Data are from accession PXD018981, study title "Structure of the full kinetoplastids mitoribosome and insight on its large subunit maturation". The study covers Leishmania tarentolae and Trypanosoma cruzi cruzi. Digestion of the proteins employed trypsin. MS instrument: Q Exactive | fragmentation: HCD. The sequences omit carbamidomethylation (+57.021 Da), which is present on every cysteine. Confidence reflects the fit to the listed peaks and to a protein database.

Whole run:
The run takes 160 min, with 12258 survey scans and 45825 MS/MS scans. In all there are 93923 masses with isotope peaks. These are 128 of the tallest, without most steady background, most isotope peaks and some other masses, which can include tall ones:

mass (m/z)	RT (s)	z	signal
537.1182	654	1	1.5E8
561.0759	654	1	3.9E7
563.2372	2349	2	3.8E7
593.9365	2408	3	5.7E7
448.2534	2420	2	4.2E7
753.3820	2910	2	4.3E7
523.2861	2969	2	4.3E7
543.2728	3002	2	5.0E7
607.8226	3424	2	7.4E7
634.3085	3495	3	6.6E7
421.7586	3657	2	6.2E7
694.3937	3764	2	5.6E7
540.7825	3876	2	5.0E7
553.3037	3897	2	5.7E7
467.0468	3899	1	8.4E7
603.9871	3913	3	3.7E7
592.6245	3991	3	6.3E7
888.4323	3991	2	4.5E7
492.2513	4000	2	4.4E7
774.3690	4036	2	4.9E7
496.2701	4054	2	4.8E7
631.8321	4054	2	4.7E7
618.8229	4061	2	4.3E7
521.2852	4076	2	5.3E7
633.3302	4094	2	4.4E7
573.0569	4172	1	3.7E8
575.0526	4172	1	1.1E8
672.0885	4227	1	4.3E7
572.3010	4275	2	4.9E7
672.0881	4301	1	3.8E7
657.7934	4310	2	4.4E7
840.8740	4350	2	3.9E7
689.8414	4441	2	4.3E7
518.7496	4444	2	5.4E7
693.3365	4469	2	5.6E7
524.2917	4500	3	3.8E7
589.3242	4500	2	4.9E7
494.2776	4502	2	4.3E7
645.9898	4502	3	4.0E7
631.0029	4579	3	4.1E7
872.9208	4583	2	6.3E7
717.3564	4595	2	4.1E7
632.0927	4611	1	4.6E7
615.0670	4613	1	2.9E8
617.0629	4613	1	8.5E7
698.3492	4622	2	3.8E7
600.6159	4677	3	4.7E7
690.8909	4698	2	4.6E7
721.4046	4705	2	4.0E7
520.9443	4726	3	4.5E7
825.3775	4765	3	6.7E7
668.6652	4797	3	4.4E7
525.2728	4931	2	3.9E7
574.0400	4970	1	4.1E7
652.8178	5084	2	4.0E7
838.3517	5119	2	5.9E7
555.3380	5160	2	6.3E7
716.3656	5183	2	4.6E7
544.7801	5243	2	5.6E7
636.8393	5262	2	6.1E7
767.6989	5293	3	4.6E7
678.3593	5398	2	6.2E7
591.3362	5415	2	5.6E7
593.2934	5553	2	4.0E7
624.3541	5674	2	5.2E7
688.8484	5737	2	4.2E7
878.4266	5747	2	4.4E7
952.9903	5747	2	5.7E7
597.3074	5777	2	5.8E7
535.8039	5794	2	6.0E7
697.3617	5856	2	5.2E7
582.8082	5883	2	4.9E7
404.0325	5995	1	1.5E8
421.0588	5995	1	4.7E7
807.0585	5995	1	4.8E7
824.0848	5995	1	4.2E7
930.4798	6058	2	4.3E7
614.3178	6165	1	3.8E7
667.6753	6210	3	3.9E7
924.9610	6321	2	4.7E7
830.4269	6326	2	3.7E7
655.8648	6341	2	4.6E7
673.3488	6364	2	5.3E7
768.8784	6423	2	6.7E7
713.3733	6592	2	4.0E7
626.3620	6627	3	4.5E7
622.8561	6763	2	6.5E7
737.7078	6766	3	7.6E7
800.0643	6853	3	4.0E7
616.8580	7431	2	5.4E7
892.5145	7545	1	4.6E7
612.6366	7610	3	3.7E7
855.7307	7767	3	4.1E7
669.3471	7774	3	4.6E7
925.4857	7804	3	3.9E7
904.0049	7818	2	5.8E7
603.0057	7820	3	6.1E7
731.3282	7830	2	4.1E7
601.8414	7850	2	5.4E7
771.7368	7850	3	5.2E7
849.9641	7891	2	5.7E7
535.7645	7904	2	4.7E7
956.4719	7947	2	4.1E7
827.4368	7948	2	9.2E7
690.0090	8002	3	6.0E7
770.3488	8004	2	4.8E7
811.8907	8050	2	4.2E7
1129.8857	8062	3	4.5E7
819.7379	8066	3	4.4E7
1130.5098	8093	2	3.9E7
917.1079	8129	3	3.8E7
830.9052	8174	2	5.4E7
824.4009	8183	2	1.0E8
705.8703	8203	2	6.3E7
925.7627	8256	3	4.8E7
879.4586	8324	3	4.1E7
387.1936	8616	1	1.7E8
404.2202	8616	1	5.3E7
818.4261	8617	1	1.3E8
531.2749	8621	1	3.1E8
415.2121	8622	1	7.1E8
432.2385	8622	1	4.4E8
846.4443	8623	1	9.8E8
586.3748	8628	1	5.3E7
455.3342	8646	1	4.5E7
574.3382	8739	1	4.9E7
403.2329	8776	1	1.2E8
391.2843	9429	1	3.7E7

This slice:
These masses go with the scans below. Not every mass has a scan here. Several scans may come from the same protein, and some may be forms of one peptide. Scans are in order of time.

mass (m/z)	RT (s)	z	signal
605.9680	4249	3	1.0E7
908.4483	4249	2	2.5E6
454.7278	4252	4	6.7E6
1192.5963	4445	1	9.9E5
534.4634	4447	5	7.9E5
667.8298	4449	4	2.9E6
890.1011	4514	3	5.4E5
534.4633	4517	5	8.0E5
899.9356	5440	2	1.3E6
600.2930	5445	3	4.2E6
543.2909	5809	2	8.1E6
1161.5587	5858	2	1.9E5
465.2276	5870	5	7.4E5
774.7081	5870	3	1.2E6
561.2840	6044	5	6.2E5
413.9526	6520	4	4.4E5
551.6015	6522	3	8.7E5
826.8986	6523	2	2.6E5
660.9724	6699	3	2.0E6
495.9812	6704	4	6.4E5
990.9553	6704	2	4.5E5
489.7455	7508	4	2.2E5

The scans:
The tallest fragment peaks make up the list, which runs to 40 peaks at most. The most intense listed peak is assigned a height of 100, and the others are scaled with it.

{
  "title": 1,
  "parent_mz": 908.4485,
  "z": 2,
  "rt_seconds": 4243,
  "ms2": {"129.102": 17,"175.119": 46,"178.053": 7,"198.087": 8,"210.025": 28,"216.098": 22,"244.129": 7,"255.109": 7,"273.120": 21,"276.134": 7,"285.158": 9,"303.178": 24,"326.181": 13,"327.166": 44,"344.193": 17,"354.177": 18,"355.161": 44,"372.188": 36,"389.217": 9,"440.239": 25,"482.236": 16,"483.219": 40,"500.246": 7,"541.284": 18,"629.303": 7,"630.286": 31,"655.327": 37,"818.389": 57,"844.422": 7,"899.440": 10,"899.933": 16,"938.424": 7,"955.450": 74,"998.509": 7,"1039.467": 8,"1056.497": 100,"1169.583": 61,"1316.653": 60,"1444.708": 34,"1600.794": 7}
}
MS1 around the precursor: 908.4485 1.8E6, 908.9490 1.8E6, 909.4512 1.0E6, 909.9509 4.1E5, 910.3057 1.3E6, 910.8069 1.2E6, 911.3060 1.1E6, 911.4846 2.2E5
Proposed peptide: QSGVQFLTHYNTHQR (firm, 99%)
Source protein: Enoyl-CoA hydratase/isomerase domain-containing protein (LtaPh_3633800, A0A640KUU3)
Explained peaks: 175.119 [y1], 303.178 [y2], 440.239 [y3], 541.284 [y4], 655.327 [y5], 818.389 [y6], 955.450 [y7], 1056.497 [y8], 1169.583 [y9], 1316.653 [y10], 1444.708 [y11], 1600.794 [y13], 844.422 [y14(2+)], 216.098 [b2], 273.120 [b3], 372.188 [b4], 500.246 [b5], 998.509 [b9], 938.424 [y7-NH3], 1039.467 [y8-NH3], 198.087 [b2-H2O], 255.109 [b3-H2O], 354.177 [b4-H2O], 355.161 [b4-NH3], 482.236 [b5-H2O], 483.219 [b5-NH3], 629.303 [b6-H2O], 630.286 [b6-NH3], 344.193 [a4], 899.440 [p-H2O(2+)], 899.933 [p-NH3(2+)], 244.129 [SGV internal], 276.134 [QF internal], 285.158 [GVQ internal], 389.217 [QFL internal]

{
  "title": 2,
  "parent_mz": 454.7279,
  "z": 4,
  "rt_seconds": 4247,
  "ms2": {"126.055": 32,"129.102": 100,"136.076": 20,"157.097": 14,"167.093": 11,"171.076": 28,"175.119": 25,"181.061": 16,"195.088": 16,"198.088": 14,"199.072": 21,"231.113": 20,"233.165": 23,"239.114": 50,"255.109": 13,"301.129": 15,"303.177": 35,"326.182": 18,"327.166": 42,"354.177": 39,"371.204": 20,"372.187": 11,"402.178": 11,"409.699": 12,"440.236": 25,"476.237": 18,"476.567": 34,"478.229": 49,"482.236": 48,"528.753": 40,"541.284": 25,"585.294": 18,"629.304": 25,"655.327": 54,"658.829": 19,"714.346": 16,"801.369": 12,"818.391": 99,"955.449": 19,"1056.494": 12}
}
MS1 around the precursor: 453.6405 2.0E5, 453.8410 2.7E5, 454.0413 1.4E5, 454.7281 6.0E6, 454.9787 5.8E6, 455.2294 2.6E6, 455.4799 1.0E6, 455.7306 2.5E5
Same neutral mass as scan 1, at another charge and at about the same time. Recurring here: scan 1's y1, y2, y3, y4, y5, y6, y7 and y8.
Proposed peptide: QSGVQFLTHYNTHQR (firm, 99%)
Source protein: Enoyl-CoA hydratase/isomerase domain-containing protein (LtaPh_3633800, A0A640KUU3)
Explained peaks: 175.119 [y1], 303.177 [y2], 440.236 [y3], 541.284 [y4], 655.327 [y5], 818.391 [y6], 409.699 [y6(2+)], 955.449 [y7], 478.229 [y7(2+)], 1056.494 [y8], 528.753 [y8(2+)], 585.294 [y9(2+)], 658.829 [y10(2+)], 482.236 [y11(3+)], 372.187 [b4], 801.369 [y6-NH3], 714.346 [y11-NH3(2+)], 198.088 [b2-H2O], 199.072 [b2-NH3], 255.109 [b3-H2O], 354.177 [b4-H2O], 629.304 [b6-H2O], 129.102 [GV-CO internal], 157.097 [GV internal], 239.114 [TH internal], 301.129 [HY internal], 402.178 [THY internal], 136.076 [Imm-Y]

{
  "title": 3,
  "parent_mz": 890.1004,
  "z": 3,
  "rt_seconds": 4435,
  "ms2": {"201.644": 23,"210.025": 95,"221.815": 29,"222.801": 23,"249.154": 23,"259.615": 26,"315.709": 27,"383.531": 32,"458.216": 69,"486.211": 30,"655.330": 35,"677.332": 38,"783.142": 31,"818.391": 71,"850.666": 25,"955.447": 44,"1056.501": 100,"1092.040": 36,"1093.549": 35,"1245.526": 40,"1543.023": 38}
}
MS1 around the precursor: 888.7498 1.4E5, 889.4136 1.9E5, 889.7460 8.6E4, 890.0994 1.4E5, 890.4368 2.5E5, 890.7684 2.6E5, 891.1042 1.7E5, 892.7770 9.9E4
Compared with scan 2, the neutral mass is about 852.40 Da heavier. The peaks in common include that scan's y5, y6, y7 and y8.
Proposed peptide: YANHPNRQSGVQFLTHYNTHQR (tentative, 60%)
Source protein: Enoyl-CoA hydratase/isomerase domain-containing protein (LtaPh_3633800, A0A640KUU3), if the peptide is right
Explained peaks: 655.330 [y5], 818.391 [y6], 955.447 [y7], 1056.501 [y8], 1092.040 [y18(2+)], 486.211 [b4], 458.216 [a4]

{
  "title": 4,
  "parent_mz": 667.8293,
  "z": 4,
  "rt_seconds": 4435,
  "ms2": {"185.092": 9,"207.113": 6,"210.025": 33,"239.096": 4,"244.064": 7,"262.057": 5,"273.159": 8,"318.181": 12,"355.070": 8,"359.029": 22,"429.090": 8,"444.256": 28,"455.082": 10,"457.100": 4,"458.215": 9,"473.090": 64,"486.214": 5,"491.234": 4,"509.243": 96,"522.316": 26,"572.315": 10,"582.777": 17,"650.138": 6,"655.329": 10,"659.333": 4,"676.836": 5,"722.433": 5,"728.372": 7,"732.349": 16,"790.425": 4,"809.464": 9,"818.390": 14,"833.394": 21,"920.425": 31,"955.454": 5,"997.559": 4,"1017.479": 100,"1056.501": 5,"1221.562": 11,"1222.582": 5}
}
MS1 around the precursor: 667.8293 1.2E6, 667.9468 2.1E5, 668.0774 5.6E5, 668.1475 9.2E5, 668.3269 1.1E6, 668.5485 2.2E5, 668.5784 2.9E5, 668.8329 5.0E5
Compared with scan 2, this peptide measures about 852.41 Da heavier. Shared peaks include scan 2's y5, y6, y7 and y8.
Proposed peptide: YANHPNRQSGVQFLTHYNTHQR (good, 90%)
Source protein: Enoyl-CoA hydratase/isomerase domain-containing protein (LtaPh_3633800, A0A640KUU3)
Explained peaks: 655.329 [y5], 818.390 [y6], 955.454 [y7], 1056.501 [y8], 728.372 [y18(3+)], 486.214 [b4], 491.234 [b8(2+)], 676.836 [b12(2+)], 207.113 [a2], 458.215 [a4]

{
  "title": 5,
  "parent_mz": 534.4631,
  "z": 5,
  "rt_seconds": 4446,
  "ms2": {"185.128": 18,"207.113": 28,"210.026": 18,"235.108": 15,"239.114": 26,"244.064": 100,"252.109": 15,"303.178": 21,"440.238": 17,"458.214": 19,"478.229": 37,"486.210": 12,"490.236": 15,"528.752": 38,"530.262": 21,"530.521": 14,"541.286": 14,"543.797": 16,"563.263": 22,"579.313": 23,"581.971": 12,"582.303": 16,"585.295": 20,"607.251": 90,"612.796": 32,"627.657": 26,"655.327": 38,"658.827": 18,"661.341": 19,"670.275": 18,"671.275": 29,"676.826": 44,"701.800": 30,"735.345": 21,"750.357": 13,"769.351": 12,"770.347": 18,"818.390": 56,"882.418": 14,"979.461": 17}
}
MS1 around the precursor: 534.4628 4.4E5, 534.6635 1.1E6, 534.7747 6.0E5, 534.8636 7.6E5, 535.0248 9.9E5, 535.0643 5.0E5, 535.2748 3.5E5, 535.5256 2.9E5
The same neutral mass as scan 4, at another charge and at about the same time. Recurring here: that scan's b4, b12(2+), y5 and y6.
Proposed peptide: YANHPNRQSGVQFLTHYNTHQR (firm, 99%)
Source protein: Enoyl-CoA hydratase/isomerase domain-containing protein (LtaPh_3633800, A0A640KUU3)
Explained peaks: 303.178 [y2], 440.238 [y3], 541.286 [y4], 655.327 [y5], 818.390 [y6], 478.229 [y7(2+)], 528.752 [y8(2+)], 585.295 [y9(2+)], 658.827 [y10(2+)], 235.108 [b2], 486.210 [b4], 563.263 [b10(2+)], 612.796 [b11(2+)], 676.826 [b12(2+)], 750.357 [b13(2+)], 207.113 [a2], 458.214 [a4], 239.114 [TH internal], 252.109 [NH internal]

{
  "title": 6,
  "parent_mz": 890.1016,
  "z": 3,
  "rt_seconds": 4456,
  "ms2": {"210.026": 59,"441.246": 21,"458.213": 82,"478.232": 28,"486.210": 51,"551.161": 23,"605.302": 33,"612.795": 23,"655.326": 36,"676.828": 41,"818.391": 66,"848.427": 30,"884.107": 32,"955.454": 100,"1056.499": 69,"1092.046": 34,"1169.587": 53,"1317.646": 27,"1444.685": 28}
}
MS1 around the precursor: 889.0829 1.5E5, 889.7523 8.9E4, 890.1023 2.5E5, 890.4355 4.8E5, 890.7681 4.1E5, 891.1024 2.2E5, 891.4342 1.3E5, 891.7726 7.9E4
Same neutral mass as scan 5, in a different charge state and at about the same time. The peaks in common include scan 5's b4, b11(2+), b12(2+), y5, y6 and y7(2+).
Proposed peptide: YANHPNRQSGVQFLTHYNTHQR (good, 90%)
Source protein: Enoyl-CoA hydratase/isomerase domain-containing protein (LtaPh_3633800, A0A640KUU3)
Explained peaks: 655.326 [y5], 818.391 [y6], 955.454 [y7], 478.232 [y7(2+)], 1056.499 [y8], 1169.587 [y9], 1092.046 [y18(2+)], 486.210 [b4], 612.795 [b11(2+)], 676.828 [b12(2+)], 848.427 [b15-H2O(2+)], 458.213 [a4], 884.107 [p-H2O(3+)]

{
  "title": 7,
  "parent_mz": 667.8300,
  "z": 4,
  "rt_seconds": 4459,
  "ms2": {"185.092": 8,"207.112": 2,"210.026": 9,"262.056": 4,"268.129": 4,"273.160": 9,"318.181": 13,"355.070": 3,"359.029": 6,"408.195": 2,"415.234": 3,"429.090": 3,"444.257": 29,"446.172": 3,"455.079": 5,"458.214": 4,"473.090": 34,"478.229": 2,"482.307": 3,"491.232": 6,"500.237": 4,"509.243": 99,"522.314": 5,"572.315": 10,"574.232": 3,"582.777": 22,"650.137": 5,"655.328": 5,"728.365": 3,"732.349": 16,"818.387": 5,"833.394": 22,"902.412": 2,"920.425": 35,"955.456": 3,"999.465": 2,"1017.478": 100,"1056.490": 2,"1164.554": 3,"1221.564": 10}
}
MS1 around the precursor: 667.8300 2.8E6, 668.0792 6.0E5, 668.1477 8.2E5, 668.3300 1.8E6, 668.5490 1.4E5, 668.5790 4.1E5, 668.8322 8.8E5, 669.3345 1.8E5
Same precursor as scan 4 and at about the same time. Shared peaks include scan 4's b8(2+), y5, y6, y7, y8 and y18(3+).
Proposed peptide: YANHPNRQSGVQFLTHYNTHQR (good, 90%)
Source protein: Enoyl-CoA hydratase/isomerase domain-containing protein (LtaPh_3633800, A0A640KUU3)
Explained peaks: 655.328 [y5], 818.387 [y6], 955.456 [y7], 478.229 [y7(2+)], 1056.490 [y8], 728.365 [y18(3+)], 491.232 [b8(2+)], 207.112 [a2]

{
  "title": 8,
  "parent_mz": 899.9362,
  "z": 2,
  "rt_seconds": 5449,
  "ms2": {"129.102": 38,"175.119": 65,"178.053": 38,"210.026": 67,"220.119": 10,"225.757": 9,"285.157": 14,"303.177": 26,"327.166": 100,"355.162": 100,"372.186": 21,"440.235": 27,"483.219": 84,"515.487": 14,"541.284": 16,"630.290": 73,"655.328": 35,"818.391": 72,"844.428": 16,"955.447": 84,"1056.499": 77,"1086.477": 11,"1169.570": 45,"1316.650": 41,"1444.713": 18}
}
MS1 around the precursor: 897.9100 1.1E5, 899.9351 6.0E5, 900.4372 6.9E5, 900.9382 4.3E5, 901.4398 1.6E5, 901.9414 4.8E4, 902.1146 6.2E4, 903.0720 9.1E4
Compared with scan 1, this peptide measures about 17.02 Da lighter. The peaks in common include that scan's y4, y5, y6, y7, y8, y9, y10 and y11. Moved by the same mass: that scan's b4 to 355.162, b5 to 483.219.
Proposed peptide: [Gln->pyro-Glu]-QSGVQFLTHYNTHQR (firm, 99%)
Source protein: Enoyl-CoA hydratase/isomerase domain-containing protein (LtaPh_3633800, A0A640KUU3)
Explained peaks: 175.119 [y1], 303.177 [y2], 440.235 [y3], 541.284 [y4], 655.328 [y5], 818.391 [y6], 955.447 [y7], 1056.499 [y8], 1169.570 [y9], 1316.650 [y10], 1444.713 [y11], 355.162 [b4], 483.219 [b5], 630.290 [b6], 844.428 [b8], 327.166 [a4], 285.157 [GVQ internal], 372.186 [SGVQ internal]

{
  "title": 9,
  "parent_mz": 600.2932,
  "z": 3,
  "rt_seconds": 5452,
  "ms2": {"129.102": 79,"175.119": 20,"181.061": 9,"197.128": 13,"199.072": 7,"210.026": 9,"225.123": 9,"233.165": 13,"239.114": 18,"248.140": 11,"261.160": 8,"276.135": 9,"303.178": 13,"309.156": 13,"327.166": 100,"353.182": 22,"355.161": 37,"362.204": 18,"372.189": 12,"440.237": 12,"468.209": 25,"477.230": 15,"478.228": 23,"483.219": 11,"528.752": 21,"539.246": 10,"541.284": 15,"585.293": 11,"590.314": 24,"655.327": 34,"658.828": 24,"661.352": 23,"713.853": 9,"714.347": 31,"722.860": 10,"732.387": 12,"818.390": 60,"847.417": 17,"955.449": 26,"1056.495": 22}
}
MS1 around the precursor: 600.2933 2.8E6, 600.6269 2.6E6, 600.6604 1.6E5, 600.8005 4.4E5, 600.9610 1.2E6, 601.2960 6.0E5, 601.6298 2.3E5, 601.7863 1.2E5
Same neutral mass as scan 8, at another charge and at about the same time. The peaks in common include that scan's y1, y2, y3, y4, y5, y6, y7 and y8.
Proposed peptide: [Gln->pyro-Glu]-QSGVQFLTHYNTHQR (firm, 99%)
Source protein: Enoyl-CoA hydratase/isomerase domain-containing protein (LtaPh_3633800, A0A640KUU3)
Explained peaks: 175.119 [y1], 303.178 [y2], 440.237 [y3], 541.284 [y4], 655.327 [y5], 818.390 [y6], 955.449 [y7], 478.228 [y7(2+)], 1056.495 [y8], 528.752 [y8(2+)], 585.293 [y9(2+)], 658.828 [y10(2+)], 722.860 [y11(2+)], 199.072 [b2], 355.161 [b4], 483.219 [b5], 713.853 [y11-H2O(2+)], 714.347 [y11-NH3(2+)], 181.061 [b2-H2O], 327.166 [a4], 233.165 [FL-CO internal], 239.114 [TH internal], 248.140 [QF-CO internal], 261.160 [FL internal], 276.135 [QF internal], 372.189 [SGVQ internal]

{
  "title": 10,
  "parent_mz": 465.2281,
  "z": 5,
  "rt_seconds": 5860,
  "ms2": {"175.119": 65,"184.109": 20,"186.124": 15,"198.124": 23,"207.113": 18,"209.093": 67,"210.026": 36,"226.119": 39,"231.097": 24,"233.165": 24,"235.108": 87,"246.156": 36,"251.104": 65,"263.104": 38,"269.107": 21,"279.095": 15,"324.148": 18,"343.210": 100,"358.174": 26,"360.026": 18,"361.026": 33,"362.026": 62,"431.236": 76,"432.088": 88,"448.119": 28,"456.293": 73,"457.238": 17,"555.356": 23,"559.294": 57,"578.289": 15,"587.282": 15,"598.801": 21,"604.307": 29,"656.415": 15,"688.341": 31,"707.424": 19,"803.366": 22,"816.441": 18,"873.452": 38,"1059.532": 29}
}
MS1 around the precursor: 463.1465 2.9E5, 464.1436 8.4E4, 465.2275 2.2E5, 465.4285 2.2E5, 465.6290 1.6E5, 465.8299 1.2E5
Proposed peptide: VNKDFIDYMHWGKEQGQAR (firm, 99%)
Source protein: Enoyl-CoA hydratase/isomerase domain-containing protein (LtaPh_3633800, A0A640KUU3)
Explained peaks: 175.119 [y1], 246.156 [y2], 431.236 [y4], 559.294 [y5], 688.341 [y6], 816.441 [y7], 873.452 [y8], 1059.532 [y9], 598.801 [y10(2+)], 803.366 [y13(2+)], 457.238 [b4], 604.307 [b5], 587.282 [b5-NH3], 186.124 [a2], 358.174 [NKD internal]

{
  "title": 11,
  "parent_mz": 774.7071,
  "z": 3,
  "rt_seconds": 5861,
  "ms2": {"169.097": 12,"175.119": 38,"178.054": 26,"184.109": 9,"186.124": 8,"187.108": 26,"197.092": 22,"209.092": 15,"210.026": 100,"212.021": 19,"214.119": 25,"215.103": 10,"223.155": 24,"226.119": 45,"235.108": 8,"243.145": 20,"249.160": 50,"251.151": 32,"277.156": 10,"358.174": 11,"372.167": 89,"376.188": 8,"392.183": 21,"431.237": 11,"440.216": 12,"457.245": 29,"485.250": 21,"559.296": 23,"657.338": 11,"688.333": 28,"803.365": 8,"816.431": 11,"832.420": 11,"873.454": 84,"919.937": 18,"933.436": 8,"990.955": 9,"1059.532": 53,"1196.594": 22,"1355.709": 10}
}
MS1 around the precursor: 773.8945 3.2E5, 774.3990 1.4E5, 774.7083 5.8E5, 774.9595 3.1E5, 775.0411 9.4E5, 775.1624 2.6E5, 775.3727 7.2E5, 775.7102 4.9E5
Same neutral mass as scan 10, in a different charge state and at about the same time. The peaks in common include scan 10's y1, y4, y5, y6, y7, y8, y9 and y13(2+).
Proposed peptide: VNKDFIDYMHWGKEQGQAR (firm, 99%)
Source protein: Enoyl-CoA hydratase/isomerase domain-containing protein (LtaPh_3633800, A0A640KUU3)
Explained peaks: 175.119 [y1], 431.237 [y4], 559.296 [y5], 688.333 [y6], 816.431 [y7], 873.454 [y8], 1059.532 [y9], 1196.594 [y10], 803.365 [y13(2+)], 933.436 [y15(2+)], 990.955 [y16(2+)], 214.119 [b2], 457.245 [b4], 832.420 [b7], 197.092 [b2-NH3], 440.216 [b4-NH3], 186.124 [a2], 243.145 [NK internal], 358.174 [NKD internal], 376.188 [DFI internal], 392.183 [IDY internal]

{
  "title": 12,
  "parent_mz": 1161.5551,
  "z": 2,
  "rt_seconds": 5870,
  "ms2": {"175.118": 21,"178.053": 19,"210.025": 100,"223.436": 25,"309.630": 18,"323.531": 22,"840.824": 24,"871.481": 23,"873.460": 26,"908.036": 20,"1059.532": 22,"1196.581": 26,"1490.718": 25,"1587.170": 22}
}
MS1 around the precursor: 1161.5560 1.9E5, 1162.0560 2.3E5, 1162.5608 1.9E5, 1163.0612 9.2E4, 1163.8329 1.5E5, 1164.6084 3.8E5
Same neutral mass as scan 11, at another charge and at about the same time. The peaks in common include that scan's y1, y8, y9 and y10.
Proposed peptide: VNKDFIDYMHWGKEQGQAR (good, 90%)
Source protein: Enoyl-CoA hydratase/isomerase domain-containing protein (LtaPh_3633800, A0A640KUU3)
Explained peaks: 175.118 [y1], 873.460 [y8], 1059.532 [y9], 1196.581 [y10], 1490.718 [y12]

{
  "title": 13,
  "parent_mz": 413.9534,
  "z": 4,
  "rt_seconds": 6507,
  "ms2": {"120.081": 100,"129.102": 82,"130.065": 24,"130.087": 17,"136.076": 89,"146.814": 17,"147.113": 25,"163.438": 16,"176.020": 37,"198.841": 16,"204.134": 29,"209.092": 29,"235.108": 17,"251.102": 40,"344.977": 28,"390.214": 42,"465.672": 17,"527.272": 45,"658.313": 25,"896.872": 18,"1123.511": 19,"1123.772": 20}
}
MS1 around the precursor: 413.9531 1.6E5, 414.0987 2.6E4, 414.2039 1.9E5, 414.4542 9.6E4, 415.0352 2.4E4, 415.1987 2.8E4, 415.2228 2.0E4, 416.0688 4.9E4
Relative to scan 11, this peptide measures about 669.31 Da lighter. Shifted by that mass: that scan's y7 to 147.113 (y1 here), y8 to 204.134 (y2 here), y9 to 390.214 (y3 here), y10 to 527.272 (y4 here).
Proposed peptide: VNKDFIDYMHWGK (good, 90%)
Source protein: Enoyl-CoA hydratase/isomerase domain-containing protein (LtaPh_3633800, A0A640KUU3)
Explained peaks: 147.113 [y1], 204.134 [y2], 390.214 [y3], 527.272 [y4], 658.313 [y5], 129.102 [y1-H2O], 130.087 [y1-NH3], 120.081 [Imm-F], 136.076 [Imm-Y]

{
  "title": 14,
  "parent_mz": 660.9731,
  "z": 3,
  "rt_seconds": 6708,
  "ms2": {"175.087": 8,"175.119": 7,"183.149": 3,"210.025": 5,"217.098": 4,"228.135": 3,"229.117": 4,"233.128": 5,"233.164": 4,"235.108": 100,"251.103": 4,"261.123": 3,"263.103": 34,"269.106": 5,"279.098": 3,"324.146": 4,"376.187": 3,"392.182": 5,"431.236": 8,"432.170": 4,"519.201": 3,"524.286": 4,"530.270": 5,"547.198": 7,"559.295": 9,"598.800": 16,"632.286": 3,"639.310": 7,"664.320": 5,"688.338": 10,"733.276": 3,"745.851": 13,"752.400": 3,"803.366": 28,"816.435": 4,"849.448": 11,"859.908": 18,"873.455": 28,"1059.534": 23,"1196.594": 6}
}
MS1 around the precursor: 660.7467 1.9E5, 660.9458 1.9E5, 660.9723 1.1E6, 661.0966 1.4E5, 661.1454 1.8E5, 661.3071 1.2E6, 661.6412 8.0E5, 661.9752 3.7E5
Against scan 12, this peptide measures about 341.20 Da lighter. Shared peaks include scan 12's y1, y8, y9 and y10.
Proposed peptide: DFIDYMHWGKEQGQAR (firm, 99%)
Source protein: Enoyl-CoA hydratase/isomerase domain-containing protein (LtaPh_3633800, A0A640KUU3)
Explained peaks: 175.119 [y1], 431.236 [y4], 559.295 [y5], 688.338 [y6], 816.435 [y7], 873.455 [y8], 1059.534 [y9], 530.270 [y9(2+)], 1196.594 [y10], 598.800 [y10(2+)], 664.320 [y11(2+)], 745.851 [y12(2+)], 803.366 [y13(2+)], 859.908 [y14(2+)], 263.103 [b2], 376.187 [b3], 235.108 [a2], 229.117 [ID internal], 251.103 [DY-CO internal], 269.106 [MH internal], 279.098 [DY internal], 324.146 [HW internal], 392.182 [IDY internal], 432.170 [YMH internal], 547.198 [DYMH internal]

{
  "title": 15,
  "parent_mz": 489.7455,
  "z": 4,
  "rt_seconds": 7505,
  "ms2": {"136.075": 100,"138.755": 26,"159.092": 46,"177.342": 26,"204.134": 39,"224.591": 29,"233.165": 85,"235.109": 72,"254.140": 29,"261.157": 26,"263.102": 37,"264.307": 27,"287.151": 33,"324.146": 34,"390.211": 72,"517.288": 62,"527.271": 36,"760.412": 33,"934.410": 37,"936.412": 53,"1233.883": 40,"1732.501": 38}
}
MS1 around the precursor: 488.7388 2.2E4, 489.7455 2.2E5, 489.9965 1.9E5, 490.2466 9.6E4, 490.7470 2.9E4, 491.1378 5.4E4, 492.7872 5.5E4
Relative to scan 13, the neutral mass is about 303.17 Da heavier. Recurring here: that scan's y2, y3 and y4.
Proposed peptide: FRVNKDFIDYMHWGK (good, 90%)
Source protein: Enoyl-CoA hydratase/isomerase domain-containing protein (LtaPh_3633800, A0A640KUU3)
Explained peaks: 204.134 [y2], 390.211 [y3], 527.271 [y4], 936.412 [y7], 517.288 [b4], 760.412 [b6], 254.140 [b6(3+)], 287.151 [b2-NH3], 233.165 [FI-CO internal], 235.109 [DF-CO internal], 261.157 [FI internal], 263.102 [DF internal], 324.146 [HW internal], 136.075 [Imm-Y], 159.092 [Imm-W]

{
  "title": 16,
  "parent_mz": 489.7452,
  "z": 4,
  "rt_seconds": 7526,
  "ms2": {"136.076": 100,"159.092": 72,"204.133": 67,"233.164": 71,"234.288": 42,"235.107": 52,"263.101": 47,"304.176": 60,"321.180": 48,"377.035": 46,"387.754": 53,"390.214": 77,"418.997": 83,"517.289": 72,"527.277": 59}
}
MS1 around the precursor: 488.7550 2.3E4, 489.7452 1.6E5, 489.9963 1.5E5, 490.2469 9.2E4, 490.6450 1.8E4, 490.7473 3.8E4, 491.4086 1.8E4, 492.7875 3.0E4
Same precursor as scan 15 and at about the same time. Recurring here: that scan's b4, y2, y3 and y4.
Proposed peptide: FRVNKDFIDYMHWGK (good, 90%)
Source protein: Enoyl-CoA hydratase/isomerase domain-containing protein (LtaPh_3633800, A0A640KUU3)
Explained peaks: 204.133 [y2], 390.214 [y3], 527.277 [y4], 304.176 [b2], 517.289 [b4], 235.107 [DF-CO internal], 263.101 [DF internal], 136.076 [Imm-Y], 159.092 [Imm-W]

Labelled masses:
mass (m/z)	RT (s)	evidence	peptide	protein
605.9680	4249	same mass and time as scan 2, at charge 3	QSGVQFLTHYNTHQR	Enoyl-CoA hydratase/isomerase domain-containing protein (A0A640KUU3)
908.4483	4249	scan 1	QSGVQFLTHYNTHQR	Enoyl-CoA hydratase/isomerase domain-containing protein (A0A640KUU3)
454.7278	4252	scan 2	QSGVQFLTHYNTHQR	Enoyl-CoA hydratase/isomerase domain-containing protein (A0A640KUU3)
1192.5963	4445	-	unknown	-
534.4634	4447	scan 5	YANHPNRQSGVQFLTHYNTHQR	Enoyl-CoA hydratase/isomerase domain-containing protein (A0A640KUU3)
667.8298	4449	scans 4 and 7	YANHPNRQSGVQFLTHYNTHQR	Enoyl-CoA hydratase/isomerase domain-containing protein (A0A640KUU3)
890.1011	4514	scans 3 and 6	YANHPNRQSGVQFLTHYNTHQR	Enoyl-CoA hydratase/isomerase domain-containing protein (A0A640KUU3)
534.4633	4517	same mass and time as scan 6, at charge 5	YANHPNRQSGVQFLTHYNTHQR	Enoyl-CoA hydratase/isomerase domain-containing protein (A0A640KUU3)
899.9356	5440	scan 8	[Gln->pyro-Glu]-QSGVQFLTHYNTHQR	Enoyl-CoA hydratase/isomerase domain-containing protein (A0A640KUU3)
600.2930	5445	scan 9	[Gln->pyro-Glu]-QSGVQFLTHYNTHQR	Enoyl-CoA hydratase/isomerase domain-containing protein (A0A640KUU3)
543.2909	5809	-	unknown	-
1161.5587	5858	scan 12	VNKDFIDYMHWGKEQGQAR	Enoyl-CoA hydratase/isomerase domain-containing protein (A0A640KUU3)
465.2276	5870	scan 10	VNKDFIDYMHWGKEQGQAR	Enoyl-CoA hydratase/isomerase domain-containing protein (A0A640KUU3)
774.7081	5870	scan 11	VNKDFIDYMHWGKEQGQAR	Enoyl-CoA hydratase/isomerase domain-containing protein (A0A640KUU3)
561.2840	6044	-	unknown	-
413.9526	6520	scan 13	VNKDFIDYMHWGK	Enoyl-CoA hydratase/isomerase domain-containing protein (A0A640KUU3)
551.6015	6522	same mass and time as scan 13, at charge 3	VNKDFIDYMHWGK	Enoyl-CoA hydratase/isomerase domain-containing protein (A0A640KUU3)
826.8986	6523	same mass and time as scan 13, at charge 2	VNKDFIDYMHWGK	Enoyl-CoA hydratase/isomerase domain-containing protein (A0A640KUU3)
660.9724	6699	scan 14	DFIDYMHWGKEQGQAR	Enoyl-CoA hydratase/isomerase domain-containing protein (A0A640KUU3)
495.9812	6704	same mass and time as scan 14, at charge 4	DFIDYMHWGKEQGQAR	Enoyl-CoA hydratase/isomerase domain-containing protein (A0A640KUU3)
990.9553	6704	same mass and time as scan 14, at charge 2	DFIDYMHWGKEQGQAR	Enoyl-CoA hydratase/isomerase domain-containing protein (A0A640KUU3)
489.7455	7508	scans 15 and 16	FRVNKDFIDYMHWGK	Enoyl-CoA hydratase/isomerase domain-containing protein (A0A640KUU3)

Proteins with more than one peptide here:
- Scans 1, 2, 4, 5, 6, 7, 8, 9, 10, 11, 12, 13, 14, 15 and 16: 6 peptides of Enoyl-CoA hydratase/isomerase domain-containing protein (LtaPh_3633800, A0A640KUU3). These scans cover residues 60-102 of its 1170 residues. Scan 3 may belong here too.